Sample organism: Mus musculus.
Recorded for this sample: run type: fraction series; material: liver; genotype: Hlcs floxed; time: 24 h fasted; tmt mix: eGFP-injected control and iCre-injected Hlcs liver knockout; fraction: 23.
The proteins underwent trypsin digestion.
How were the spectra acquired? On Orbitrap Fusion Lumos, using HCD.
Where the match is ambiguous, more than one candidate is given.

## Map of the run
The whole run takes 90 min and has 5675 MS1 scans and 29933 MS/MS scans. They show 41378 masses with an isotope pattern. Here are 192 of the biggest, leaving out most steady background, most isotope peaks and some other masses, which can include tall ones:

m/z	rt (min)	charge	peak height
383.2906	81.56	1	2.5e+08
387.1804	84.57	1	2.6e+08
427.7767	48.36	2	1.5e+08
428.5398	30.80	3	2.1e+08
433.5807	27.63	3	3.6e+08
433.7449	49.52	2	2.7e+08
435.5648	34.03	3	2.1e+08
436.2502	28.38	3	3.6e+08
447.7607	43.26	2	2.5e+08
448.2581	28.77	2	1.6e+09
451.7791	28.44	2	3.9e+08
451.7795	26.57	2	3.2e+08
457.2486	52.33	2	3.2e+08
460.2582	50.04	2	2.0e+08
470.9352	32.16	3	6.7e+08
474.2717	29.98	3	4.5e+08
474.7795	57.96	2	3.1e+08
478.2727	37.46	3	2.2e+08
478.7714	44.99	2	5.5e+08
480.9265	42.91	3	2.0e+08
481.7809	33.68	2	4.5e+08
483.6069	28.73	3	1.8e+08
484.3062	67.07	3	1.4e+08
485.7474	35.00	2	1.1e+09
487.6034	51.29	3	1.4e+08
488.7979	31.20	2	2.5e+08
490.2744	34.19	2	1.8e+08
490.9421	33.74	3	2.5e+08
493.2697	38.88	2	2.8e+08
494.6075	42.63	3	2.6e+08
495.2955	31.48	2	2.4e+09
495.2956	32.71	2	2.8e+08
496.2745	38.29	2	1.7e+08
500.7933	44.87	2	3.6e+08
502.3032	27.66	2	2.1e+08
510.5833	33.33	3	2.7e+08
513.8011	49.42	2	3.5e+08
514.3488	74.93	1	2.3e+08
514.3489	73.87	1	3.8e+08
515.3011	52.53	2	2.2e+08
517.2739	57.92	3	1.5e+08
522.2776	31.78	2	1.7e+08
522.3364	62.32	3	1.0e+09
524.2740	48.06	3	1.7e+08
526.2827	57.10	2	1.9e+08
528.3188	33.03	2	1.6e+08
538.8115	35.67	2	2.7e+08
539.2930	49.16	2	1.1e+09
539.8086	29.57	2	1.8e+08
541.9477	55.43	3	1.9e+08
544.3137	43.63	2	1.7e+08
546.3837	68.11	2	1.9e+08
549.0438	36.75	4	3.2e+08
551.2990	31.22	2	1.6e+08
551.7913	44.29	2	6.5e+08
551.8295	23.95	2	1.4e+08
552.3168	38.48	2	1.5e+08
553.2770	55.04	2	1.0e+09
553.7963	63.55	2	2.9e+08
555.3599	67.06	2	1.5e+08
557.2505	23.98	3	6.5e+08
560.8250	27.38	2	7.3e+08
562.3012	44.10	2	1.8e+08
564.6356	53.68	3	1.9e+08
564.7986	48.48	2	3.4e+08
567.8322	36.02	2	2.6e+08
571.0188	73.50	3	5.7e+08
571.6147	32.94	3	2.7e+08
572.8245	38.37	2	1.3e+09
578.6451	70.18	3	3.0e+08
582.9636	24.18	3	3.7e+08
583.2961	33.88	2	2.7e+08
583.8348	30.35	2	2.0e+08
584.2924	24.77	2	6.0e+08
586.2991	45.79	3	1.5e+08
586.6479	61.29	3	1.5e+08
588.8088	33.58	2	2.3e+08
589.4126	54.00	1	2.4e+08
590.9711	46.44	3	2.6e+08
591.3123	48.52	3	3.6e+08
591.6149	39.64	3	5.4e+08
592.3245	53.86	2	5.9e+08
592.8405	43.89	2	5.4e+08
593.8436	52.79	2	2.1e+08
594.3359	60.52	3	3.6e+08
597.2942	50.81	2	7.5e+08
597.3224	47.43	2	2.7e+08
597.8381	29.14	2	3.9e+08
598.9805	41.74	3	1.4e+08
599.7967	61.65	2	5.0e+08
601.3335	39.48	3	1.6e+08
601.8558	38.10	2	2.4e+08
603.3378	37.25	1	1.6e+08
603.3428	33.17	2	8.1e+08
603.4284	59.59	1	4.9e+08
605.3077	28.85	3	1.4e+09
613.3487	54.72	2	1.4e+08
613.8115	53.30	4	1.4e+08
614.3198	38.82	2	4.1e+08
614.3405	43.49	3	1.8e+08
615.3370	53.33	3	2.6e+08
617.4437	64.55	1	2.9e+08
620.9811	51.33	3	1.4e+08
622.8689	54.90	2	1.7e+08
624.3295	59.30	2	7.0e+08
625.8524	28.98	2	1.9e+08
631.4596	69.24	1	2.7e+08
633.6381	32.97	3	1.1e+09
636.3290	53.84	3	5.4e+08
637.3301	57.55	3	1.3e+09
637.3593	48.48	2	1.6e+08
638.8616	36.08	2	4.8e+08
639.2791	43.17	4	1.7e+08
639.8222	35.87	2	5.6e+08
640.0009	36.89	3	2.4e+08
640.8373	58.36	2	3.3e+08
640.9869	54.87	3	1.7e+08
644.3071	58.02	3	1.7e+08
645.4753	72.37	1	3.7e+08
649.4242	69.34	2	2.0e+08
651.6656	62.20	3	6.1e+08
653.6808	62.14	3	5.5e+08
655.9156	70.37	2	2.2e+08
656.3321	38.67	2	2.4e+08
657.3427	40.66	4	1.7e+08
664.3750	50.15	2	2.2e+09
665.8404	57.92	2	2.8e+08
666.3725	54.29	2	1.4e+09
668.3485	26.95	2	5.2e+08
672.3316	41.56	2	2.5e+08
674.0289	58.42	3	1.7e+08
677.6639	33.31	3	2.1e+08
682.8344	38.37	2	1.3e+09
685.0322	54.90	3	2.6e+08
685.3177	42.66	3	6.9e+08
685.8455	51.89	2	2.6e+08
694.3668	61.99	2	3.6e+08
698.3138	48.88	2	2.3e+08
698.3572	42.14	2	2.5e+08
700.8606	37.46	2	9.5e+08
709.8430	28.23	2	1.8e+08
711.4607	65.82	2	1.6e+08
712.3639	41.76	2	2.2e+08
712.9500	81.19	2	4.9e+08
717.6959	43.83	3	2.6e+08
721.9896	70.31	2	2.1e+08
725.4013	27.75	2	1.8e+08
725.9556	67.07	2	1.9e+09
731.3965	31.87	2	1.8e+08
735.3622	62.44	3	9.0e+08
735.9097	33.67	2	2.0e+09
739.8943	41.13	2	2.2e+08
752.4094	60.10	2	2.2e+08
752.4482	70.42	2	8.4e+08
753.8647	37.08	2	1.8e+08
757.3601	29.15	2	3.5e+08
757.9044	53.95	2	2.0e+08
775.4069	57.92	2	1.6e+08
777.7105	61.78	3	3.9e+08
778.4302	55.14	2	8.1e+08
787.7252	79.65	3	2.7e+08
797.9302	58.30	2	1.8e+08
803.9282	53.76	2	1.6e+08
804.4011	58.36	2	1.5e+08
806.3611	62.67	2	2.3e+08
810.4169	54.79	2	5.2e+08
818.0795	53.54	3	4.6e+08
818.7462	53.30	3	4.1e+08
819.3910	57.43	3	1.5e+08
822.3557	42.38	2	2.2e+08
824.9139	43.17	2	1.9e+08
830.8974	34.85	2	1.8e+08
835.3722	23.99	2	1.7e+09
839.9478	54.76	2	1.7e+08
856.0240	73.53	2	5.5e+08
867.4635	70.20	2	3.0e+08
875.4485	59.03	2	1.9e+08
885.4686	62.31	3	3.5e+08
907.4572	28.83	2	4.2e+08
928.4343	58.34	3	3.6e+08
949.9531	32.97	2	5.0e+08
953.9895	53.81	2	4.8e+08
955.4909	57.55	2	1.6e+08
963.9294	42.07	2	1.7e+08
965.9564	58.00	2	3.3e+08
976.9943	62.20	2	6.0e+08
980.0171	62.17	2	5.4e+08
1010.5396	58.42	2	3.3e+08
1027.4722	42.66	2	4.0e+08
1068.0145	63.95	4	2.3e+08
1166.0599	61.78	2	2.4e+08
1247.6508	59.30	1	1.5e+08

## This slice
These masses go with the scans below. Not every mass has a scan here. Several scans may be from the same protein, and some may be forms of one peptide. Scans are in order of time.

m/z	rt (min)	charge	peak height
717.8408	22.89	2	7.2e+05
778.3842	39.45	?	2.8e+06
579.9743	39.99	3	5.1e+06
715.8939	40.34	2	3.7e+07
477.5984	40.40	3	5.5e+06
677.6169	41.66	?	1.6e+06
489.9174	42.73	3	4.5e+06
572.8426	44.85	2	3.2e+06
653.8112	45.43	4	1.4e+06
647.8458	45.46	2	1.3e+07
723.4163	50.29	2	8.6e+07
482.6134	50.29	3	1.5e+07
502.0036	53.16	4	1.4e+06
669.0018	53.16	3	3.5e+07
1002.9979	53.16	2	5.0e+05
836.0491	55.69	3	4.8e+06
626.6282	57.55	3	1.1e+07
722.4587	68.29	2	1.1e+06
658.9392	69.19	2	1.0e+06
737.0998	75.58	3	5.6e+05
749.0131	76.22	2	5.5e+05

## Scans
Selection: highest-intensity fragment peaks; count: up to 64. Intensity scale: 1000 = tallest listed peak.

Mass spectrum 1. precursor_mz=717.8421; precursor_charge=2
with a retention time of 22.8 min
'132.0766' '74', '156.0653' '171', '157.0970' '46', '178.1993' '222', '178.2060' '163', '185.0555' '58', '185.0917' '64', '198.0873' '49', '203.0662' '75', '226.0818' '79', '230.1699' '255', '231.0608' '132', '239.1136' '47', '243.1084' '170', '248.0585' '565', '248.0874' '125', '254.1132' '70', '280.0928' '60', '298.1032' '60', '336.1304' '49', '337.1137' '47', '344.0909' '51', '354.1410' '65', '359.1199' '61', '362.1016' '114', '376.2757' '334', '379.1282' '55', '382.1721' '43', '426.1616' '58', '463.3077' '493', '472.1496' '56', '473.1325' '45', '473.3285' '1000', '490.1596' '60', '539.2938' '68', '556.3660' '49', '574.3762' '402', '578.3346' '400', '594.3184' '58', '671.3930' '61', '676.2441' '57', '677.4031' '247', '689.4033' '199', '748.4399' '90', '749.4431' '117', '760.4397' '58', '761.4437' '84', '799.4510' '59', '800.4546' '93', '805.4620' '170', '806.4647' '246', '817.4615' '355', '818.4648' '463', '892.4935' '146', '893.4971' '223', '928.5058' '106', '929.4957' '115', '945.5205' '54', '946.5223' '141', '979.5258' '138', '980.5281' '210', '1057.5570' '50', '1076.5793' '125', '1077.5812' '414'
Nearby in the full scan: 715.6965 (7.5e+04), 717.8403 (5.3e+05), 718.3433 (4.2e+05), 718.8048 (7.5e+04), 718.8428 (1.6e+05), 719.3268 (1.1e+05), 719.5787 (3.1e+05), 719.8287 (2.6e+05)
Fragment annotation:
203.0662 → a2
230.1699 → intact tag
231.0608 → b2
359.1199 → b3
376.2757 → y1
463.3077 → y2
578.3346 → y3
677.4031 → y4
748.4399 → y5
805.4620 → y6
892.4935 → y7
979.5258 → y8
1076.5793 → y9
Interpretation: DDQPSSGAVDSK[+229.1629] [probable]
Protein: Rho GTPase-activating protein 18 (Arhgap18, Q8K0Q5)

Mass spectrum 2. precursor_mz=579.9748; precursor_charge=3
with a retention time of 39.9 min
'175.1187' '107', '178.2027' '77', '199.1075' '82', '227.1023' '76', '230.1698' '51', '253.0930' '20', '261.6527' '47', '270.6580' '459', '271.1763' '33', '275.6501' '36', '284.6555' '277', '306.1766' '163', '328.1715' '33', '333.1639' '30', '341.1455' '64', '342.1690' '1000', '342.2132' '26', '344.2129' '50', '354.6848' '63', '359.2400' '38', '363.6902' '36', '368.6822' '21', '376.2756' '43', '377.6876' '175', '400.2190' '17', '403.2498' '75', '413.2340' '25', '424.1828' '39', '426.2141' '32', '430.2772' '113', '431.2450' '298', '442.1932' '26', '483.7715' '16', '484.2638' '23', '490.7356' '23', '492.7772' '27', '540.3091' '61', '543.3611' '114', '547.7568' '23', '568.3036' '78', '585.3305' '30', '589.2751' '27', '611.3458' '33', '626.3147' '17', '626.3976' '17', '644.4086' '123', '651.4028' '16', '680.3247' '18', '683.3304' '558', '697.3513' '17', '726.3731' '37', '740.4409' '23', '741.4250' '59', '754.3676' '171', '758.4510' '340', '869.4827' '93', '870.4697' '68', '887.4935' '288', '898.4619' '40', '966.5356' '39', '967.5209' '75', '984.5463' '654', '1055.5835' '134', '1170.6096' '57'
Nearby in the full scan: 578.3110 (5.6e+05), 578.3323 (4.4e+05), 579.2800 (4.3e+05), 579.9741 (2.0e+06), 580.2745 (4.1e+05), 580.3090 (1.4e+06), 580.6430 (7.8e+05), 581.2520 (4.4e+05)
Fragment annotation:
175.1187 → y1
199.1075 → int. PE-CO
227.1023 → int. PE
230.1698 → intact tag
253.0930 → int. HD
271.1763 → y2-NH3
275.6501 → b4-H2O(2+)
284.6555 → b4(2+)
333.1639 → b5-H2O(2+)
341.1455 → int. PEN
342.1690 → b5(2+)
342.2132 → y3-NH3
344.2129 → b2
359.2400 → y3
368.6822 → b6-H2O(2+)
377.6876 → b6(2+)
400.2190 → int. NTLA
403.2498 → a3
413.2340 → b3-H2O
426.2141 → b7(2+)
430.2772 → y4
431.2450 → b3
442.1932 → int. PENT
483.7715 → y9-H2O(2+)
484.2638 → y9-NH3(2+)
490.7356 → b8(2+)
492.7772 → y9(2+)
540.3091 → a4
543.3611 → y5
547.7568 → b9(2+)
568.3036 → b4
589.2751 → b10-H2O(2+)
626.3147 → int. PENTLA
626.3976 → y6-H2O
644.4086 → y6
683.3304 → b5
726.3731 → a6
740.4409 → y7-H2O
741.4250 → y7-NH3
754.3676 → b6
758.4510 → y7
869.4827 → y8-H2O
870.4697 → y8-NH3
887.4935 → y8
966.5356 → y9-H2O
967.5209 → y9-NH3
984.5463 → y9
1055.5835 → y10
1170.6096 → y11
Interpretation: [+229.1629]-GGSHDAPENTLAAIR [confident]
Protein: Glycerophosphodiester phosphodiesterase 1 (Gde1, Q9JL56)

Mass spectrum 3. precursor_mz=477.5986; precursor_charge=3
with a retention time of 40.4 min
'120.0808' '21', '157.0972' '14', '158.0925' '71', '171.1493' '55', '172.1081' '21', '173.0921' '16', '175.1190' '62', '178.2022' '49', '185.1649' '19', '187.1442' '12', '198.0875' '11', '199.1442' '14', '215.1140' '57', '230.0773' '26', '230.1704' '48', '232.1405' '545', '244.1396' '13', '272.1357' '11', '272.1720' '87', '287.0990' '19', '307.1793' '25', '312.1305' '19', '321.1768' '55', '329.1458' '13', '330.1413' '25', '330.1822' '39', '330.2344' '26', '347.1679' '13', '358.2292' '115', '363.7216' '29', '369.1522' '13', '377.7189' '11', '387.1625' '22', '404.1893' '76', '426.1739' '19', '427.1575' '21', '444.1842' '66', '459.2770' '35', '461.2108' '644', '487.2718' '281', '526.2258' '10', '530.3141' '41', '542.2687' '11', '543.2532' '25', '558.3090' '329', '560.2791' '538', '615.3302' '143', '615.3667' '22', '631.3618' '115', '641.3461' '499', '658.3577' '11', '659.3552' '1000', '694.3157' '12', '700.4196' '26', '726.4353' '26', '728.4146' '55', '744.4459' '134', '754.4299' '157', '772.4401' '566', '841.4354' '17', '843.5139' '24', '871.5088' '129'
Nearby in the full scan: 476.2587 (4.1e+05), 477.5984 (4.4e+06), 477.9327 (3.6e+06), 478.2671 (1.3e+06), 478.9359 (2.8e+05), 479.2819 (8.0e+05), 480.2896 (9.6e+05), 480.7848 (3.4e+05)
Fragment annotation:
157.0972 → int. VG
158.0925 → y1-NH3
171.1493 → int. VV-CO
173.0921 → int. AT
175.1190 → y1
199.1442 → int. VV
215.1140 → y2-NH3
230.0773 → int. GGD
230.1704 → intact tag
232.1405 → y2
287.0990 → int. GGDG
329.1458 → int. VGGD
330.1413 → y3-NH3
330.2344 → a1
347.1679 → y3
358.2292 → b1
387.1625 → y4-NH3
404.1893 → y4
444.1842 → y5-NH3
459.2770 → a2
461.2108 → y5
487.2718 → b2
530.3141 → a3
542.2687 → y6-H2O
543.2532 → y6-NH3
558.3090 → b3
560.2791 → y6
631.3618 → a4
641.3461 → b4-H2O
659.3552 → b4
744.4459 → a5
754.4299 → b5-H2O
772.4401 → b5
843.5139 → a6
871.5088 → b6
Interpretation: [+229.1629]-QEATLVVGGDGR [confident]
Protein: Phosphoglucomutase-1 (Pgm1, Q9D0F9)

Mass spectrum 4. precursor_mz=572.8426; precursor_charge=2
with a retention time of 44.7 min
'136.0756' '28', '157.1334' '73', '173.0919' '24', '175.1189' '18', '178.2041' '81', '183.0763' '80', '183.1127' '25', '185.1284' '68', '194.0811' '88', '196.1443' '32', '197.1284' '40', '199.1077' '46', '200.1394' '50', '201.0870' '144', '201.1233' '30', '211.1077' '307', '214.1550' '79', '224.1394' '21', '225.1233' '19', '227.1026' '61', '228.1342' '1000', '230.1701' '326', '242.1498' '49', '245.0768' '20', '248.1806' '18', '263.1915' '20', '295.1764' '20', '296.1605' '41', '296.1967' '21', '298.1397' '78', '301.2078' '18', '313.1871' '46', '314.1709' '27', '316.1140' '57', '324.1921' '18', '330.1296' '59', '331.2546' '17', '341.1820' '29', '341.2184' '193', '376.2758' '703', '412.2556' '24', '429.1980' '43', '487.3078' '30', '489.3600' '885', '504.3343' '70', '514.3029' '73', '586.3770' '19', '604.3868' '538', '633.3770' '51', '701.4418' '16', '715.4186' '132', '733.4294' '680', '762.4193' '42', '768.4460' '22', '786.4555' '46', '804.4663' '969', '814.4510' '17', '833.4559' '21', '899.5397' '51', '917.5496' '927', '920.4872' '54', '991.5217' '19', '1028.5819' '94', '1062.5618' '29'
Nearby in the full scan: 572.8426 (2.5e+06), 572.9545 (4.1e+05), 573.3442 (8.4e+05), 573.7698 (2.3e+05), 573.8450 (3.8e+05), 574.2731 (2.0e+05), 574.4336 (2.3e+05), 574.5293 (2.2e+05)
Fragment annotation:
157.1334 → int. LA-CO
173.0919 → int. AE-CO
183.0763 → int. AE-H2O
185.1284 → int. LA
200.1394 → a2
201.0870 → int. AE
211.1077 → b2-NH3
214.1550 → int. QL-CO
228.1342 → b2
230.1701 → intact tag
242.1498 → int. QL
245.0768 → int. ED
296.1605 → int. LAE-H2O
313.1871 → int. QLA
314.1709 → int. LAE
316.1140 → int. AED
324.1921 → b3-NH3
341.2184 → b3
376.2758 → y1
412.2556 → b4
429.1980 → int. LAED
489.3600 → y2
514.3029 → y7-H2O(2+)
586.3770 → y3-H2O
604.3868 → y3
715.4186 → y4-H2O
733.4294 → y4
786.4555 → y5-H2O
804.4663 → y5
899.5397 → y6-H2O
917.5496 → y6
1028.5819 → y7-NH3
Interpretation: VQLAEDLK[+229.1629] [confident]
Protein: Dynamin-like GTPase OPA1, mitochondrial (Opa1, P58281)

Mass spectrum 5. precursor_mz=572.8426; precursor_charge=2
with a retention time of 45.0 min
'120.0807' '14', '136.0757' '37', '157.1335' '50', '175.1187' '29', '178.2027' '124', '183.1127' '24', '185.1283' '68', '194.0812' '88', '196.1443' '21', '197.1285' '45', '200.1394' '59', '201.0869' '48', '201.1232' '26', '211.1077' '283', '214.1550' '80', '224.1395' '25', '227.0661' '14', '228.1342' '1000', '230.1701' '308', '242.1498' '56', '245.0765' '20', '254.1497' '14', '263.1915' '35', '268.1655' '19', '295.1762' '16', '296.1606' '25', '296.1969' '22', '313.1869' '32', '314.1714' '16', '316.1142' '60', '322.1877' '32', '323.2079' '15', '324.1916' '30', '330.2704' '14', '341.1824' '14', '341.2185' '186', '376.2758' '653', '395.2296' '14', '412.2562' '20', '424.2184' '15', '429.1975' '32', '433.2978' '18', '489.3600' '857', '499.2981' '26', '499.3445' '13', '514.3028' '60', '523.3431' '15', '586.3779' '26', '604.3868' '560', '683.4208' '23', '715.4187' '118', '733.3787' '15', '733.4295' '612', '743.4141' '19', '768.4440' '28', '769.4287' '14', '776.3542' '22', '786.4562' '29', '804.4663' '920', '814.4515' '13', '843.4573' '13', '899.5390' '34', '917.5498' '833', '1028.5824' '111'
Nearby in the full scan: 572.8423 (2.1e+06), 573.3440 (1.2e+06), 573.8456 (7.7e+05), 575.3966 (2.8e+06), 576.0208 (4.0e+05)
The same precursor as scan 4 and at about the same time. Recurring here: scan 4's b3, b4, y1, y2, y3, y4, y5 and y6.
Fragment annotation:
157.1335 → int. LA-CO
185.1283 → int. LA
200.1394 → a2
201.0869 → int. AE
211.1077 → b2-NH3
214.1550 → int. QL-CO
227.0661 → int. ED-H2O
228.1342 → b2
230.1701 → intact tag
242.1498 → int. QL
245.0765 → int. ED
296.1606 → int. LAE-H2O
313.1869 → int. QLA
314.1714 → int. LAE
316.1142 → int. AED
323.2079 → b3-H2O
324.1916 → b3-NH3
341.2185 → b3
376.2758 → y1
395.2296 → b4-NH3
412.2562 → b4
429.1975 → int. LAED
489.3600 → y2
514.3028 → y7-H2O(2+)
586.3779 → y3-H2O
604.3868 → y3
715.4187 → y4-H2O
733.4295 → y4
786.4562 → y5-H2O
804.4663 → y5
899.5390 → y6-H2O
917.5498 → y6
1028.5824 → y7-NH3
Interpretation: VQLAEDLK[+229.1629] [confident]
Protein: Dynamin-like GTPase OPA1, mitochondrial (Opa1, P58281)

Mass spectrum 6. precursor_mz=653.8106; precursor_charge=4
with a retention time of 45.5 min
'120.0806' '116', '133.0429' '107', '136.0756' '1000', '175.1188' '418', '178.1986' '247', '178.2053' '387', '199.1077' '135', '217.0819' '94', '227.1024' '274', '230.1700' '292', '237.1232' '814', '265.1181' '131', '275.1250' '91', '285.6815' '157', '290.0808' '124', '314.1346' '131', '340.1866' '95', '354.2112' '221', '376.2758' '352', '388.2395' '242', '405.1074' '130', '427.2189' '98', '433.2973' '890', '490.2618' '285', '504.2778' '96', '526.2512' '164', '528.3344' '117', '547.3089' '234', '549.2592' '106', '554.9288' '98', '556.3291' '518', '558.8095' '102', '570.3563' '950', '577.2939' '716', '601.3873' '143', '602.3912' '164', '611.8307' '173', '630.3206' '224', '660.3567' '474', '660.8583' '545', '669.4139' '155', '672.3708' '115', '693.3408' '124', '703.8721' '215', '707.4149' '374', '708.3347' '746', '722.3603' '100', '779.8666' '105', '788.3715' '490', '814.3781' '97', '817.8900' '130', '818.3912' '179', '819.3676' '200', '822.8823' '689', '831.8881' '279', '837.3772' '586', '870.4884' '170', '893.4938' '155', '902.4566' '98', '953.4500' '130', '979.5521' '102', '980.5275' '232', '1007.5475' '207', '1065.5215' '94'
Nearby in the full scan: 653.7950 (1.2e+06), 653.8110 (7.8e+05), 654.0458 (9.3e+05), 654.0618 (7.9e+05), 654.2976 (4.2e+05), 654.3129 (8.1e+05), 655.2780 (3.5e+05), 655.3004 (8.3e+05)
Fragment annotation:
175.1188 → y1
230.1700 → intact tag
237.1232 → y4-NH3(2+)
275.1250 → int. HH
388.2395 → b2
490.2618 → y4
504.2778 → b9(2+)
528.3344 → a4
554.9288 → b16(3+)
556.3291 → b4
577.2939 → y5
630.3206 → b11(2+)
669.4139 → b5
693.3408 → b13-H2O(2+)
708.3347 → y6
788.3715 → b15(2+)
819.3676 → y7-H2O
822.8823 → b16-H2O(2+)
831.8881 → b16(2+)
837.3772 → y7
870.4884 → b8
979.5521 → a9
1007.5475 → b9
Interpretation: [+229.1629]-ASPALGSGHHDGSGDSLEMSSLDR [confident]
Protein: Mitochondrial import receptor subunit TOM70 (Tomm70, Q9CZW5)

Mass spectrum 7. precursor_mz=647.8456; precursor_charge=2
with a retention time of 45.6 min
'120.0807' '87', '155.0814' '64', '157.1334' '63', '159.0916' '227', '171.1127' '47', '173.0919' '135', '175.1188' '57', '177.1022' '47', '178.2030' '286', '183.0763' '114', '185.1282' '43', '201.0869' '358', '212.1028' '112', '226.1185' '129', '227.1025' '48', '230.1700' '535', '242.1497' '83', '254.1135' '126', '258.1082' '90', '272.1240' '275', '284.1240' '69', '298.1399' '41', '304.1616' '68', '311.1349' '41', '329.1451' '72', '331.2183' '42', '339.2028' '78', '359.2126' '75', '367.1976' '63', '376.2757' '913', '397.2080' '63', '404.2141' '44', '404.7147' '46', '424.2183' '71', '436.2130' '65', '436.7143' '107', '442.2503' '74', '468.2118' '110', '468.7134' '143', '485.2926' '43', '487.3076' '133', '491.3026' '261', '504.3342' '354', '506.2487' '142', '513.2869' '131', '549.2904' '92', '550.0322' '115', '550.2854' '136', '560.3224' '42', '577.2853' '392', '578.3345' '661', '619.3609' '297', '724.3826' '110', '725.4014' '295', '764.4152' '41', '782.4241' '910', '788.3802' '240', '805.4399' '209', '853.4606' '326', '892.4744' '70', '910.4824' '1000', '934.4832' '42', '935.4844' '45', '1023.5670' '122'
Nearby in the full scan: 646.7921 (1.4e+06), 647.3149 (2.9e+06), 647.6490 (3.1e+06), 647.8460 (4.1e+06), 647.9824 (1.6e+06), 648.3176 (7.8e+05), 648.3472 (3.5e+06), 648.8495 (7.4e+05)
Fragment annotation:
120.0807 → imm F
157.1334 → int. AL-CO
171.1127 → int. LG
173.0919 → a2
183.0763 → b2-H2O
185.1282 → int. AL
201.0869 → b2
230.1700 → intact tag
242.1497 → int. ALG
254.1135 → b3-H2O
272.1240 → b3
367.1976 → b4-H2O
376.2757 → y1
424.2183 → b5-H2O
491.3026 → y2
560.3224 → y3-H2O
578.3345 → y3
725.4014 → y4
764.4152 → y5-H2O
782.4241 → y5
853.4606 → y6
892.4744 → y7-H2O
910.4824 → y7
1023.5670 → y8
Interpretation: EAALGAGFSDK[+229.1629] [confident]
Protein: Trifunctional enzyme subunit beta, mitochondrial (Hadhb, Q99JY0)

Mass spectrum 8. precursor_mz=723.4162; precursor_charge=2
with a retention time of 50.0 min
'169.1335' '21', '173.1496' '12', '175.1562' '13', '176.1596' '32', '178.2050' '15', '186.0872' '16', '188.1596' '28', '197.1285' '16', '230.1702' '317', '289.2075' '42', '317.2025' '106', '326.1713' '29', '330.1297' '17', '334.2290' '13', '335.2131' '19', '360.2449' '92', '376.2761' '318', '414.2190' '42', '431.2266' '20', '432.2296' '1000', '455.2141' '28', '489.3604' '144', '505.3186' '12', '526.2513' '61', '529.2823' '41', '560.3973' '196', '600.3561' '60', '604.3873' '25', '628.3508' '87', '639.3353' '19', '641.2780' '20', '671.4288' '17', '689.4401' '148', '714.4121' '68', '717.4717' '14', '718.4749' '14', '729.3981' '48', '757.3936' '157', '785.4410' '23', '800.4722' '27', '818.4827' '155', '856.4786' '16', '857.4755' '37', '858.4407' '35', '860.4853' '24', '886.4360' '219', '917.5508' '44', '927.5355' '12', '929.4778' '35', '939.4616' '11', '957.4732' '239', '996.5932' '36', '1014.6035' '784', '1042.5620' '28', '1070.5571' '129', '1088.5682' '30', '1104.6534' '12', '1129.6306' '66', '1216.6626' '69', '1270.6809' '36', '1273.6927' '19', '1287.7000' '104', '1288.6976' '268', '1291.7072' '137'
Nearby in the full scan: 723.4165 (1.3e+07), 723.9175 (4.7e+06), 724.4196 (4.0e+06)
Fragment annotation:
169.1335 → int. PV-CO
197.1285 → int. PV
230.1702 → intact tag
289.2075 → a1
317.2025 → b1
326.1713 → int. PVE
330.1297 → int. EEA
376.2761 → y1
414.2190 → b2-H2O
432.2296 → b2
455.2141 → int. PVEE
489.3604 → y2
526.2513 → int. PVEEA
529.2823 → b3
560.3973 → y3
600.3561 → a4
628.3508 → b4
639.3353 → int. PVEEAI
671.4288 → y4-H2O
689.4401 → y4
714.4121 → precursor-H2O(2+)
729.3981 → a5
757.3936 → b5
800.4722 → y5-H2O
818.4827 → y5
858.4407 → a6
886.4360 → b6
917.5508 → y6
929.4778 → a7
939.4616 → b7-H2O
957.4732 → b7
996.5932 → y7-H2O
1014.6035 → y7
1042.5620 → a8
1070.5571 → b8
1129.6306 → y8
Interpretation: [+229.1629]-SDPVEEAIK[+229.1629] [confident]
Protein: Peroxisomal bifunctional enzyme (Ehhadh, Q9DBM2)

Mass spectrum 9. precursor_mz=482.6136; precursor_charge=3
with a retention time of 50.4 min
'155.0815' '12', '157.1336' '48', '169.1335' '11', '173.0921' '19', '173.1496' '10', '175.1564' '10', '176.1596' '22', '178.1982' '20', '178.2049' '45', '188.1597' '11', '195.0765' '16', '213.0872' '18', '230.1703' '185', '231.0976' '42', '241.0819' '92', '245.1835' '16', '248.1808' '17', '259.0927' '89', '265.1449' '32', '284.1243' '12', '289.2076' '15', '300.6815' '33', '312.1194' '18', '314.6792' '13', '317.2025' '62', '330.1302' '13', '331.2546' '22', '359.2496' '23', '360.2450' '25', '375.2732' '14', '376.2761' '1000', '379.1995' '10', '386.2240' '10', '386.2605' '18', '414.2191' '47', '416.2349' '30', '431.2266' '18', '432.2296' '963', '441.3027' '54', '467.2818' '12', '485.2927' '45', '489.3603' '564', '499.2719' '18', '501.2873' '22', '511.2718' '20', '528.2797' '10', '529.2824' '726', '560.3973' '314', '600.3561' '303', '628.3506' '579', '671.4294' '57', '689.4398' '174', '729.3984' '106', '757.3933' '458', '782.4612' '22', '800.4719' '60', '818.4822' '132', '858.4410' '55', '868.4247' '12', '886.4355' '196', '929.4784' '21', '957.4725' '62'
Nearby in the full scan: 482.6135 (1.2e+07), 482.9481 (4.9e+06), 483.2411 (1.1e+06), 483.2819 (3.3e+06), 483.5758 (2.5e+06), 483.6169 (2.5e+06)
Same neutral mass as scan 8, at another charge and at about the same time. The peaks in common include scan 8's b5, b6, b7, y1, y2, y3, y4 and y5.
Fragment annotation:
213.0872 → int. DP
230.1703 → intact tag
231.0976 → int. EE-CO
241.0819 → int. EE-H2O
245.1835 → y2(2+)
259.0927 → int. EE
289.2076 → a1
312.1194 → int. EEA-H2O
317.2025 → b1
330.1302 → int. EEA
359.2496 → y1-NH3
376.2761 → y1
414.2191 → b2-H2O
432.2296 → b2
489.3603 → y2
501.2873 → a3
511.2718 → b3-H2O
529.2824 → b3
560.3973 → y3
600.3561 → a4
628.3506 → b4
671.4294 → y4-H2O
689.4398 → y4
729.3984 → a5
757.3933 → b5
800.4719 → y5-H2O
818.4822 → y5
858.4410 → a6
868.4247 → b6-H2O
886.4355 → b6
929.4784 → a7
957.4725 → b7
Interpretation: [+229.1629]-SDPVEEAIK[+229.1629] [confident]
Protein: Peroxisomal bifunctional enzyme (Ehhadh, Q9DBM2)

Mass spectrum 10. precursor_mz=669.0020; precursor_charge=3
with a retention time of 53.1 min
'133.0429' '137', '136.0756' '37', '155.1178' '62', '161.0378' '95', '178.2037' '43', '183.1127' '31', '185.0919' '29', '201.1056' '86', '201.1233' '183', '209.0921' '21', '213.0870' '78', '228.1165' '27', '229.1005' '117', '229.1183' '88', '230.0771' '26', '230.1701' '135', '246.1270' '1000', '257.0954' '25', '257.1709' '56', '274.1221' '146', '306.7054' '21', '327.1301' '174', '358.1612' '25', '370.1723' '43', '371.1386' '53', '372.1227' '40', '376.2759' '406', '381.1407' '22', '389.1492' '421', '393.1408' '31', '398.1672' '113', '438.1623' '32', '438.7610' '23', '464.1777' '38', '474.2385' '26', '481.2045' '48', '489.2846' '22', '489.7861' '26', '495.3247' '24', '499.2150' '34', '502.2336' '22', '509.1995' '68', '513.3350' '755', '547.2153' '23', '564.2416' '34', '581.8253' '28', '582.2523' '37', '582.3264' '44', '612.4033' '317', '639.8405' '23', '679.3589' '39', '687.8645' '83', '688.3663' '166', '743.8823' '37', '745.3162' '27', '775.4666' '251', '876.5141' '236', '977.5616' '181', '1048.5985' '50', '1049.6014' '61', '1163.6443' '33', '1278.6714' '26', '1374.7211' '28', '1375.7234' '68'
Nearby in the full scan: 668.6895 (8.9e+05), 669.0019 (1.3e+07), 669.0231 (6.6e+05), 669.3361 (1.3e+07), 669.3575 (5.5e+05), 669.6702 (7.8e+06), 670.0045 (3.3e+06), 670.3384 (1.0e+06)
Fragment annotation:
133.0429 → a1
136.0756 → imm Y
185.0919 → int. PD-CO
201.1233 → int. ID-CO
213.0870 → int. PD
229.1183 → int. ID
230.0771 → int. DN
230.1701 → intact tag
246.1270 → a2
257.1709 → y2(2+)
274.1221 → b2
306.7054 → y3(2+)
327.1301 → int. PDN
358.1612 → int. DLE
371.1386 → b3-H2O
376.2759 → y1
389.1492 → b3
398.1672 → int. PDNA
438.7610 → y5(2+)
474.2385 → a4
489.2846 → y6(2+)
489.7861 → y6(2+)+i
495.3247 → y2-H2O
499.2150 → int. PDNAT
502.2336 → b4
513.3350 → y2
581.8253 → y8(2+)
612.4033 → y3
687.8645 → y10(2+)
775.4666 → y4
876.5141 → y5
977.5616 → y6
1048.5985 → y7
1049.6014 → y7+i
1374.7211 → y10
Interpretation: C[+57.0215]IDLEPDNATTYVHK[+229.1629] [confident]
Protein: Mitochondrial import receptor subunit TOM70 (Tomm70, Q9CZW5)

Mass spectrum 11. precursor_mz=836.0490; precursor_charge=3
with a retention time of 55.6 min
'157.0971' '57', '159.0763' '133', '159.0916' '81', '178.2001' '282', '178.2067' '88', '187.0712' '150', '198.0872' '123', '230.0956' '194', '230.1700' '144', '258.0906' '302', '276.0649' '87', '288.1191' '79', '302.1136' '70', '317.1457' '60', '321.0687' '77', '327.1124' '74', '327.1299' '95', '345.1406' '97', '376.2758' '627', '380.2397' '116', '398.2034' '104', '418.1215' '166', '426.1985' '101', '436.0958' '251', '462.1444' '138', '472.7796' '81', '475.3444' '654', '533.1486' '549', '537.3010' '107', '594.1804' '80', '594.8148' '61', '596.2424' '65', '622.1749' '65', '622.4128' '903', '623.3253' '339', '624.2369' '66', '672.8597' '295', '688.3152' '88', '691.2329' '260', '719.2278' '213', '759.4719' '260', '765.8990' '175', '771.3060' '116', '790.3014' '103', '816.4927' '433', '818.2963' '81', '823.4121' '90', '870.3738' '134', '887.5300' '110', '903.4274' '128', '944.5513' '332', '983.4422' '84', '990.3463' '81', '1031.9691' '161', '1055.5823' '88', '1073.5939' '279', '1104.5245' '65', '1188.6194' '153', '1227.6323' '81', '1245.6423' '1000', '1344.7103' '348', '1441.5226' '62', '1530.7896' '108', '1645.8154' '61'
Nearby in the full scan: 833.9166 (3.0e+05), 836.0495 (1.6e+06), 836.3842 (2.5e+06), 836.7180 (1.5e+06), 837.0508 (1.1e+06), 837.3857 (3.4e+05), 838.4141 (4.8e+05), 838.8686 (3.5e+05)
Fragment annotation:
157.0971 → b2
159.0763 → int. GT
159.0916 → imm W
187.0712 → int. GE
230.0956 → int. PC[+57.0215]-CO
230.1700 → intact tag
258.0906 → int. PC[+57.0215]
276.0649 → int. C[+57.0215]D
288.1191 → int. TGE
302.1136 → int. DW
321.0687 → int. C[+57.0215]C[+57.0215]
345.1406 → int. GTGE
376.2758 → y1
380.2397 → y4(2+)
418.1215 → int. PC[+57.0215]C[+57.0215]
426.1985 → b5-H2O
436.0958 → int. C[+57.0215]C[+57.0215]D
462.1444 → int. C[+57.0215]DW
472.7796 → y7(2+)
475.3444 → y2
533.1486 → int. PC[+57.0215]C[+57.0215]D
537.3010 → y8(2+)
594.8148 → y9(2+)
622.1749 → int. C[+57.0215]C[+57.0215]DW
622.4128 → y3
623.3253 → y10(2+)
672.8597 → y11(2+)
719.2278 → int. PC[+57.0215]C[+57.0215]DW
759.4719 → y4
765.8990 → y12(2+)
816.4927 → y5
818.2963 → int. PC[+57.0215]C[+57.0215]DWV
823.4121 → y13(2+)
887.5300 → y6
903.4274 → y14(2+)
944.5513 → y7
983.4422 → y15(2+)
1031.9691 → y16(2+)
1055.5823 → y8-H2O
1073.5939 → y8
1188.6194 → y9
1227.6323 → y10-H2O
1245.6423 → y10
1344.7103 → y11
1530.7896 → y12
1645.8154 → y13
Interpretation: VGTGEPC[+57.0215]C[+57.0215]DWVGDEGAGHFVK[+229.1629] [confident]
Protein: 6-phosphogluconate dehydrogenase, decarboxylating (Pgd, Q9DCD0)

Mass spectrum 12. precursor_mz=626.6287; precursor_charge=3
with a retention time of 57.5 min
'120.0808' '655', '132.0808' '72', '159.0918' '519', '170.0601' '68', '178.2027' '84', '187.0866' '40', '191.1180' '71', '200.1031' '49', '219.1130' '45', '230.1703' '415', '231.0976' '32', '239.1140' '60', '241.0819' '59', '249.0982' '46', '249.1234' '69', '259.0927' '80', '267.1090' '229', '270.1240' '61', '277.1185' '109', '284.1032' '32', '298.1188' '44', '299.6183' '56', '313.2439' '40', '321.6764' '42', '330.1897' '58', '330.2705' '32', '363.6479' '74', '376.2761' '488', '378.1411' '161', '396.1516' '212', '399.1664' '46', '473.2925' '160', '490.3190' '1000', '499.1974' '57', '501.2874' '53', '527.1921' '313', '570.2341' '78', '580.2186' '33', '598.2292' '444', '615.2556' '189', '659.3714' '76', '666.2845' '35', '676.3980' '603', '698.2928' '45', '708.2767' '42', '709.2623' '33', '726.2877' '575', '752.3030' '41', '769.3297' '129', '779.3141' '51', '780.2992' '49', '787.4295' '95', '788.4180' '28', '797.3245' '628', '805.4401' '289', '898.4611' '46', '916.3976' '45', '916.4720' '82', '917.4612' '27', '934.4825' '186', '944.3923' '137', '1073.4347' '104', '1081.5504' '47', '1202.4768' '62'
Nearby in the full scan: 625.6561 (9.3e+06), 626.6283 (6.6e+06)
Fragment annotation:
120.0808 → imm F
159.0918 → imm W
191.1180 → int. AF-CO
200.1031 → int. AQ
219.1130 → int. AF
230.1703 → intact tag
231.0976 → int. EE-CO
239.1140 → a2
241.0819 → int. EE-H2O
249.0982 → b2-H2O
249.1234 → int. FE-CO
259.0927 → int. EE
267.1090 → b2
277.1185 → int. FE
299.6183 → b5(2+)
330.1897 → y3-NH3(2+)
363.6479 → b6(2+)
376.2761 → y1
378.1411 → b3-H2O
396.1516 → b3
399.1664 → b7(2+)
473.2925 → y2-NH3
490.3190 → y2
499.1974 → a4
527.1921 → b4
570.2341 → a5
580.2186 → b5-H2O
598.2292 → b5
659.3714 → y3-NH3
676.3980 → y3
698.2928 → a6
708.2767 → b6-H2O
709.2623 → b6-NH3
726.2877 → b6
769.3297 → a7
779.3141 → b7-H2O
780.2992 → b7-NH3
787.4295 → y4-H2O
788.4180 → y4-NH3
797.3245 → b7
805.4401 → y4
916.3976 → a8
916.4720 → y5-H2O
917.4612 → y5-NH3
934.4825 → y5
944.3923 → b8
1073.4347 → b9
1081.5504 → y6
1202.4768 → b10
Interpretation: HEEMAQAFEEWNK[+229.1629] [confident]
Protein: 6-phosphogluconate dehydrogenase, decarboxylating (Pgd, Q9DCD0)

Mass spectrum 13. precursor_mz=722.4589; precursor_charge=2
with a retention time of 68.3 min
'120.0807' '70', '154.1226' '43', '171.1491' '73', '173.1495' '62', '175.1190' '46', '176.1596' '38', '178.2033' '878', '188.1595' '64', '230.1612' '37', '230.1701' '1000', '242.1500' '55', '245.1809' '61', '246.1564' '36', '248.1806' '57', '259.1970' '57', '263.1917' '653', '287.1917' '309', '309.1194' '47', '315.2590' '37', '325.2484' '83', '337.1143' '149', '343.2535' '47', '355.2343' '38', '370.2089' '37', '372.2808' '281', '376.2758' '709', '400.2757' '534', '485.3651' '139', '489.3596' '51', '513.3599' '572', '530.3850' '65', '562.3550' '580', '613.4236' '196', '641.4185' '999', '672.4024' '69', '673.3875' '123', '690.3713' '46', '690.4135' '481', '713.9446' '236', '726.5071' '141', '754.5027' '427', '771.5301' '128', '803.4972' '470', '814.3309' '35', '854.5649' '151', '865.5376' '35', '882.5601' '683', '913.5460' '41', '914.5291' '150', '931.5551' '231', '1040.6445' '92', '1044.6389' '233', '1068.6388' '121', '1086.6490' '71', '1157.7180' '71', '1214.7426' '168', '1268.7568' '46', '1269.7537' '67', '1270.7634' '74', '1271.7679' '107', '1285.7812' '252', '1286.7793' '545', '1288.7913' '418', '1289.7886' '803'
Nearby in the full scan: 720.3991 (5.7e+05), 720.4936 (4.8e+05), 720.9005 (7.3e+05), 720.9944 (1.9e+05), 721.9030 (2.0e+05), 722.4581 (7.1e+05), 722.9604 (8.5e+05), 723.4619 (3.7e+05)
Fragment annotation:
230.1701 → intact tag
242.1500 → int. LQ
259.1970 → a1
287.1917 → b1
355.2343 → int. LLQ
370.2089 → int. QLQ
372.2808 → a2
376.2758 → y1
400.2757 → b2
485.3651 → a3
513.3599 → b3
562.3550 → y2
613.4236 → a4
641.4185 → b4
672.4024 → y3-H2O
673.3875 → y3-NH3
690.4135 → y3
713.9446 → precursor-NH3(2+)
726.5071 → a5
754.5027 → b5
803.4972 → y4
854.5649 → a6
865.5376 → b6-NH3
882.5601 → b6
914.5291 → y5-NH3
931.5551 → y5
1040.6445 → a7
1044.6389 → y6
1068.6388 → b7
1157.7180 → y7
Interpretation: [+229.1629]-GLLQLQWK[+229.1629] [confident]
Protein: Mitochondrial import receptor subunit TOM70 (Tomm70, Q9CZW5)

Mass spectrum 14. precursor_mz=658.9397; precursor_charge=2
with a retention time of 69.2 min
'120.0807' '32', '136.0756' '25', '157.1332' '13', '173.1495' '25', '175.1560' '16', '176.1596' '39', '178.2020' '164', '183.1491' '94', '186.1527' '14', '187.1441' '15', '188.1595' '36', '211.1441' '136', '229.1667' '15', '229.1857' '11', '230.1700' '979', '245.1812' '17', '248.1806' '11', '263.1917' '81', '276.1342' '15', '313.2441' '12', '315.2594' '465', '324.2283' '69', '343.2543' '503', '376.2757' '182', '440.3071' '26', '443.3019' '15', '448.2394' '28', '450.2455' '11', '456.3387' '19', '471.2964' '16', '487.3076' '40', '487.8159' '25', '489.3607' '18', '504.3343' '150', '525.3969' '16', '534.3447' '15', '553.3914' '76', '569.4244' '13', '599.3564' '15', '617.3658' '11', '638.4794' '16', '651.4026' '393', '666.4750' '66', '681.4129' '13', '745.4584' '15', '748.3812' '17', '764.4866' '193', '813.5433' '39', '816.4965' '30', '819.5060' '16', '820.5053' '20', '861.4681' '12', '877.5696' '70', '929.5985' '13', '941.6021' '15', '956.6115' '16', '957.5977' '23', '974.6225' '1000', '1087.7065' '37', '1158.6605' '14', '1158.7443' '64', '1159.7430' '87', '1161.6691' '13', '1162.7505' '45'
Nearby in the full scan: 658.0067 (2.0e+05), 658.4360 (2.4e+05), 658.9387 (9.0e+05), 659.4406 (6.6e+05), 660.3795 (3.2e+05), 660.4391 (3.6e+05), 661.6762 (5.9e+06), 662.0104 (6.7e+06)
Fragment annotation:
120.0807 → imm F
183.1491 → int. PL-CO
211.1441 → int. PL
230.1700 → intact tag
276.1342 → int. FQ
315.2594 → a1
324.2283 → int. PLI
343.2543 → b1
376.2757 → y1
440.3071 → b2
471.2964 → int. PLIF
487.3076 → y2-NH3
487.8159 → y6(2+)
504.3343 → y2
525.3969 → a3
553.3914 → b3
599.3564 → int. PLIFQ
638.4794 → a4
651.4026 → y3
666.4750 → b4
764.4866 → y4
813.5433 → b5
877.5696 → y5
941.6021 → b6
957.5977 → y6-NH3
974.6225 → y6
Interpretation: [+229.1629]-IPLIFQK[+229.1629] [confident]
Protein: Rho GTPase-activating protein 18 (Arhgap18, Q8K0Q5)

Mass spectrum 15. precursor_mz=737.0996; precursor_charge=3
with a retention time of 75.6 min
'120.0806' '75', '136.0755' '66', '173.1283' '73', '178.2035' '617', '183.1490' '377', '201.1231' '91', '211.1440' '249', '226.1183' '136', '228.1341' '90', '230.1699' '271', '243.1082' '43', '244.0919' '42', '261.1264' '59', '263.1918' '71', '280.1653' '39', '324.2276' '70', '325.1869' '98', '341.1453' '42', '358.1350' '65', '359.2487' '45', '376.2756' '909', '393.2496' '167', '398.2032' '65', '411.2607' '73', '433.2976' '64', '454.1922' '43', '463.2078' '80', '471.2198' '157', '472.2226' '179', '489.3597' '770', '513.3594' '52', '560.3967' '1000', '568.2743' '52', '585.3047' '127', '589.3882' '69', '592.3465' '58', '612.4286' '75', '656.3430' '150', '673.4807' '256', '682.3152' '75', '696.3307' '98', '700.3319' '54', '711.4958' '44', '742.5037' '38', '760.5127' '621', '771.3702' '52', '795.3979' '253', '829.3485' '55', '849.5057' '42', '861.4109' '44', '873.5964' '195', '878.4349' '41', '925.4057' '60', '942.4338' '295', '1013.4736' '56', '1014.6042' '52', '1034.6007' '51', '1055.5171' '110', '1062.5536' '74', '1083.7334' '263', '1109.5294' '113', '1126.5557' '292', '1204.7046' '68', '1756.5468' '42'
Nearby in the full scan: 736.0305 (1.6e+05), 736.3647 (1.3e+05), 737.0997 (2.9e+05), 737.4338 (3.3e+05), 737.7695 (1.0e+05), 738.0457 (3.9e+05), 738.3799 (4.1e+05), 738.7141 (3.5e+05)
Fragment annotation:
173.1283 → int. IS-CO
183.1490 → int. PL-CO
201.1231 → int. IS
211.1440 → int. PL
226.1183 → int. PQ
228.1341 → b2
230.1699 → intact tag
243.1082 → int. NQ
244.0919 → int. QD
261.1264 → int. M[+15.9949]L
324.2276 → int. PLI
325.1869 → int. PQV
341.1453 → int. QDP
358.1350 → int. NQD
359.2487 → y1-NH3
376.2756 → y1
411.2607 → int. PLIS
454.1922 → b4-NH3
471.2198 → b4
472.2226 → int. PQVM[+15.9949]
489.3597 → y2
560.3967 → y3
568.2743 → b5
585.3047 → int. PQVM[+15.9949]L
656.3430 → int. PQVM[+15.9949]LA
673.4807 → y4
696.3307 → b6
742.5037 → y5-H2O
760.5127 → y5
795.3979 → b7
873.5964 → y6
878.4349 → b8-CH4SO
925.4057 → b8-NH3
942.4338 → b8
1055.5171 → b9
1062.5536 → b10-CH4SO
1083.7334 → y8
1109.5294 → b10-NH3
1126.5557 → b10
Interpretation: INQDPQVM[+15.9949]LAPLISIALK[+229.1629] [confident]
Protein: Phosphoglucomutase-1 (Pgm1, Q9D0F9)

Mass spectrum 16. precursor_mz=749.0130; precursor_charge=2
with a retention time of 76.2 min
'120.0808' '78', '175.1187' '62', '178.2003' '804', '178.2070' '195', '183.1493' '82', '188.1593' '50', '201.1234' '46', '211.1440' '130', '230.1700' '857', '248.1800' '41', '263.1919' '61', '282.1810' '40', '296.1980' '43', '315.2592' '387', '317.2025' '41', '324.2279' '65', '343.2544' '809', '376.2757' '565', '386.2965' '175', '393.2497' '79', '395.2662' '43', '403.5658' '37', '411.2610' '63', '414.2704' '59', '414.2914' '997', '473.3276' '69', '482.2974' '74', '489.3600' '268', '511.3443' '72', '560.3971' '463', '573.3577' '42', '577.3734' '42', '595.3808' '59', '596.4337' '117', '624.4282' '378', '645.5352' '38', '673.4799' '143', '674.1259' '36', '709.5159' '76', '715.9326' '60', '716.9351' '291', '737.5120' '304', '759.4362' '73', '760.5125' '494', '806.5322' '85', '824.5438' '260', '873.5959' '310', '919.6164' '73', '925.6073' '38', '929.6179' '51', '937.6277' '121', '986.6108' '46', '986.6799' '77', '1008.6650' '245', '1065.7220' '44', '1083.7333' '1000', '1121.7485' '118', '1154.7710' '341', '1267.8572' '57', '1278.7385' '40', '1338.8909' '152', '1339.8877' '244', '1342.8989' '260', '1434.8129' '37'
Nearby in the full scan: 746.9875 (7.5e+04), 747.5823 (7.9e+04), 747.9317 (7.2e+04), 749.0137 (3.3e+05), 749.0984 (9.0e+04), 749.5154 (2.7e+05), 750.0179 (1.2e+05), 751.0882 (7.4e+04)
Compared with scan 15, this peptide measures about 712.27 Da lighter. The peaks in common include that scan's y1, y2, y3, y4, y5, y6 and y8. Moved by the same mass: scan 15's b9 to 343.2544 (b1 here), b10 to 414.2914 (b2 here).
Fragment annotation:
183.1493 → int. PL-CO
201.1234 → int. IS
211.1440 → int. PL
230.1700 → intact tag
282.1810 → int. APL
315.2592 → a1
324.2279 → int. PLI
343.2544 → b1
376.2757 → y1
386.2965 → a2
395.2662 → int. APLI
411.2610 → int. PLIS
414.2914 → b2
489.3600 → y2
511.3443 → b3
560.3971 → y3
595.3808 → int. PLISIA
596.4337 → a4
624.4282 → b4
673.4799 → y4
709.5159 → a5
737.5120 → b5
760.5125 → y5
806.5322 → b6-H2O
824.5438 → b6
873.5959 → y6
919.6164 → b7-H2O
937.6277 → b7
986.6799 → y7
1008.6650 → b8
1065.7220 → y8-H2O
1083.7333 → y8
1121.7485 → b9
1154.7710 → y9
Interpretation: [+229.1629]-LAPLISIALK[+229.1629] [confident]
Protein: Phosphoglucomutase-1 (Pgm1, Q9D0F9)

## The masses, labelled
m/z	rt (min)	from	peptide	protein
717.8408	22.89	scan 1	DDQPSSGAVDSK[+229.1629]	Arhgap18
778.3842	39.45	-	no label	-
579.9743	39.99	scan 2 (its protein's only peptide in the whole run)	[+229.1629]-GGSHDAPENTLAAIR	Gde1 (rests on one peptide)
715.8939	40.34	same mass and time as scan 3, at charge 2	[+229.1629]-QEATLVVGGDGR	Pgm1
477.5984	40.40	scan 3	[+229.1629]-QEATLVVGGDGR	Pgm1
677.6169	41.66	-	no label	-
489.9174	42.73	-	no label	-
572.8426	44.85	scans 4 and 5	VQLAEDLK[+229.1629]	Opa1
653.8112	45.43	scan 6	[+229.1629]-ASPALGSGHHDGSGDSLEMSSLDR	Tomm70
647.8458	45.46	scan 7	EAALGAGFSDK[+229.1629]	Hadhb
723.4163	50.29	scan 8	[+229.1629]-SDPVEEAIK[+229.1629]	Ehhadh
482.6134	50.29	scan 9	[+229.1629]-SDPVEEAIK[+229.1629]	Ehhadh
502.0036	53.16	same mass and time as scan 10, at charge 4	C[+57.0215]IDLEPDNATTYVHK[+229.1629]	Tomm70
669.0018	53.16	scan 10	C[+57.0215]IDLEPDNATTYVHK[+229.1629]	Tomm70
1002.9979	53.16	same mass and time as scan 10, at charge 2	C[+57.0215]IDLEPDNATTYVHK[+229.1629]	Tomm70
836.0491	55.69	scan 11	VGTGEPC[+57.0215]C[+57.0215]DWVGDEGAGHFVK[+229.1629]	Pgd
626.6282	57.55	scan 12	HEEMAQAFEEWNK[+229.1629]	Pgd
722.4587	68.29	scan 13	[+229.1629]-GLLQLQWK[+229.1629]	Tomm70
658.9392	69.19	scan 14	[+229.1629]-IPLIFQK[+229.1629]	Arhgap18
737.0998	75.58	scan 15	INQDPQVM[+15.9949]LAPLISIALK[+229.1629]	Pgm1
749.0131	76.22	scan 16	[+229.1629]-LAPLISIALK[+229.1629]	Pgm1

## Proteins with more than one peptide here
- Scans 1 and 14: 2 peptides of Rho GTPase-activating protein 18 (Arhgap18, Q8K0Q5). These scans cover residues 203-214 and 342-348 of its 663 residues.
- Scans 3, 15 and 16: 3 peptides of Phosphoglucomutase-1 (Pgm1, Q9D0F9). These scans cover residues 53-64 and 528-545 of its 562 residues.
- Scans 6, 10 and 13: 3 peptides of Mitochondrial import receptor subunit TOM70 (Tomm70, Q9CZW5). These scans cover residues 93-116 and 505-527 of its 611 residues.
- Scans 11 and 12: 2 peptides of 6-phosphogluconate dehydrogenase, decarboxylating (Pgd, Q9DCD0). These scans cover residues 164-184 and 213-225 of its 483 residues.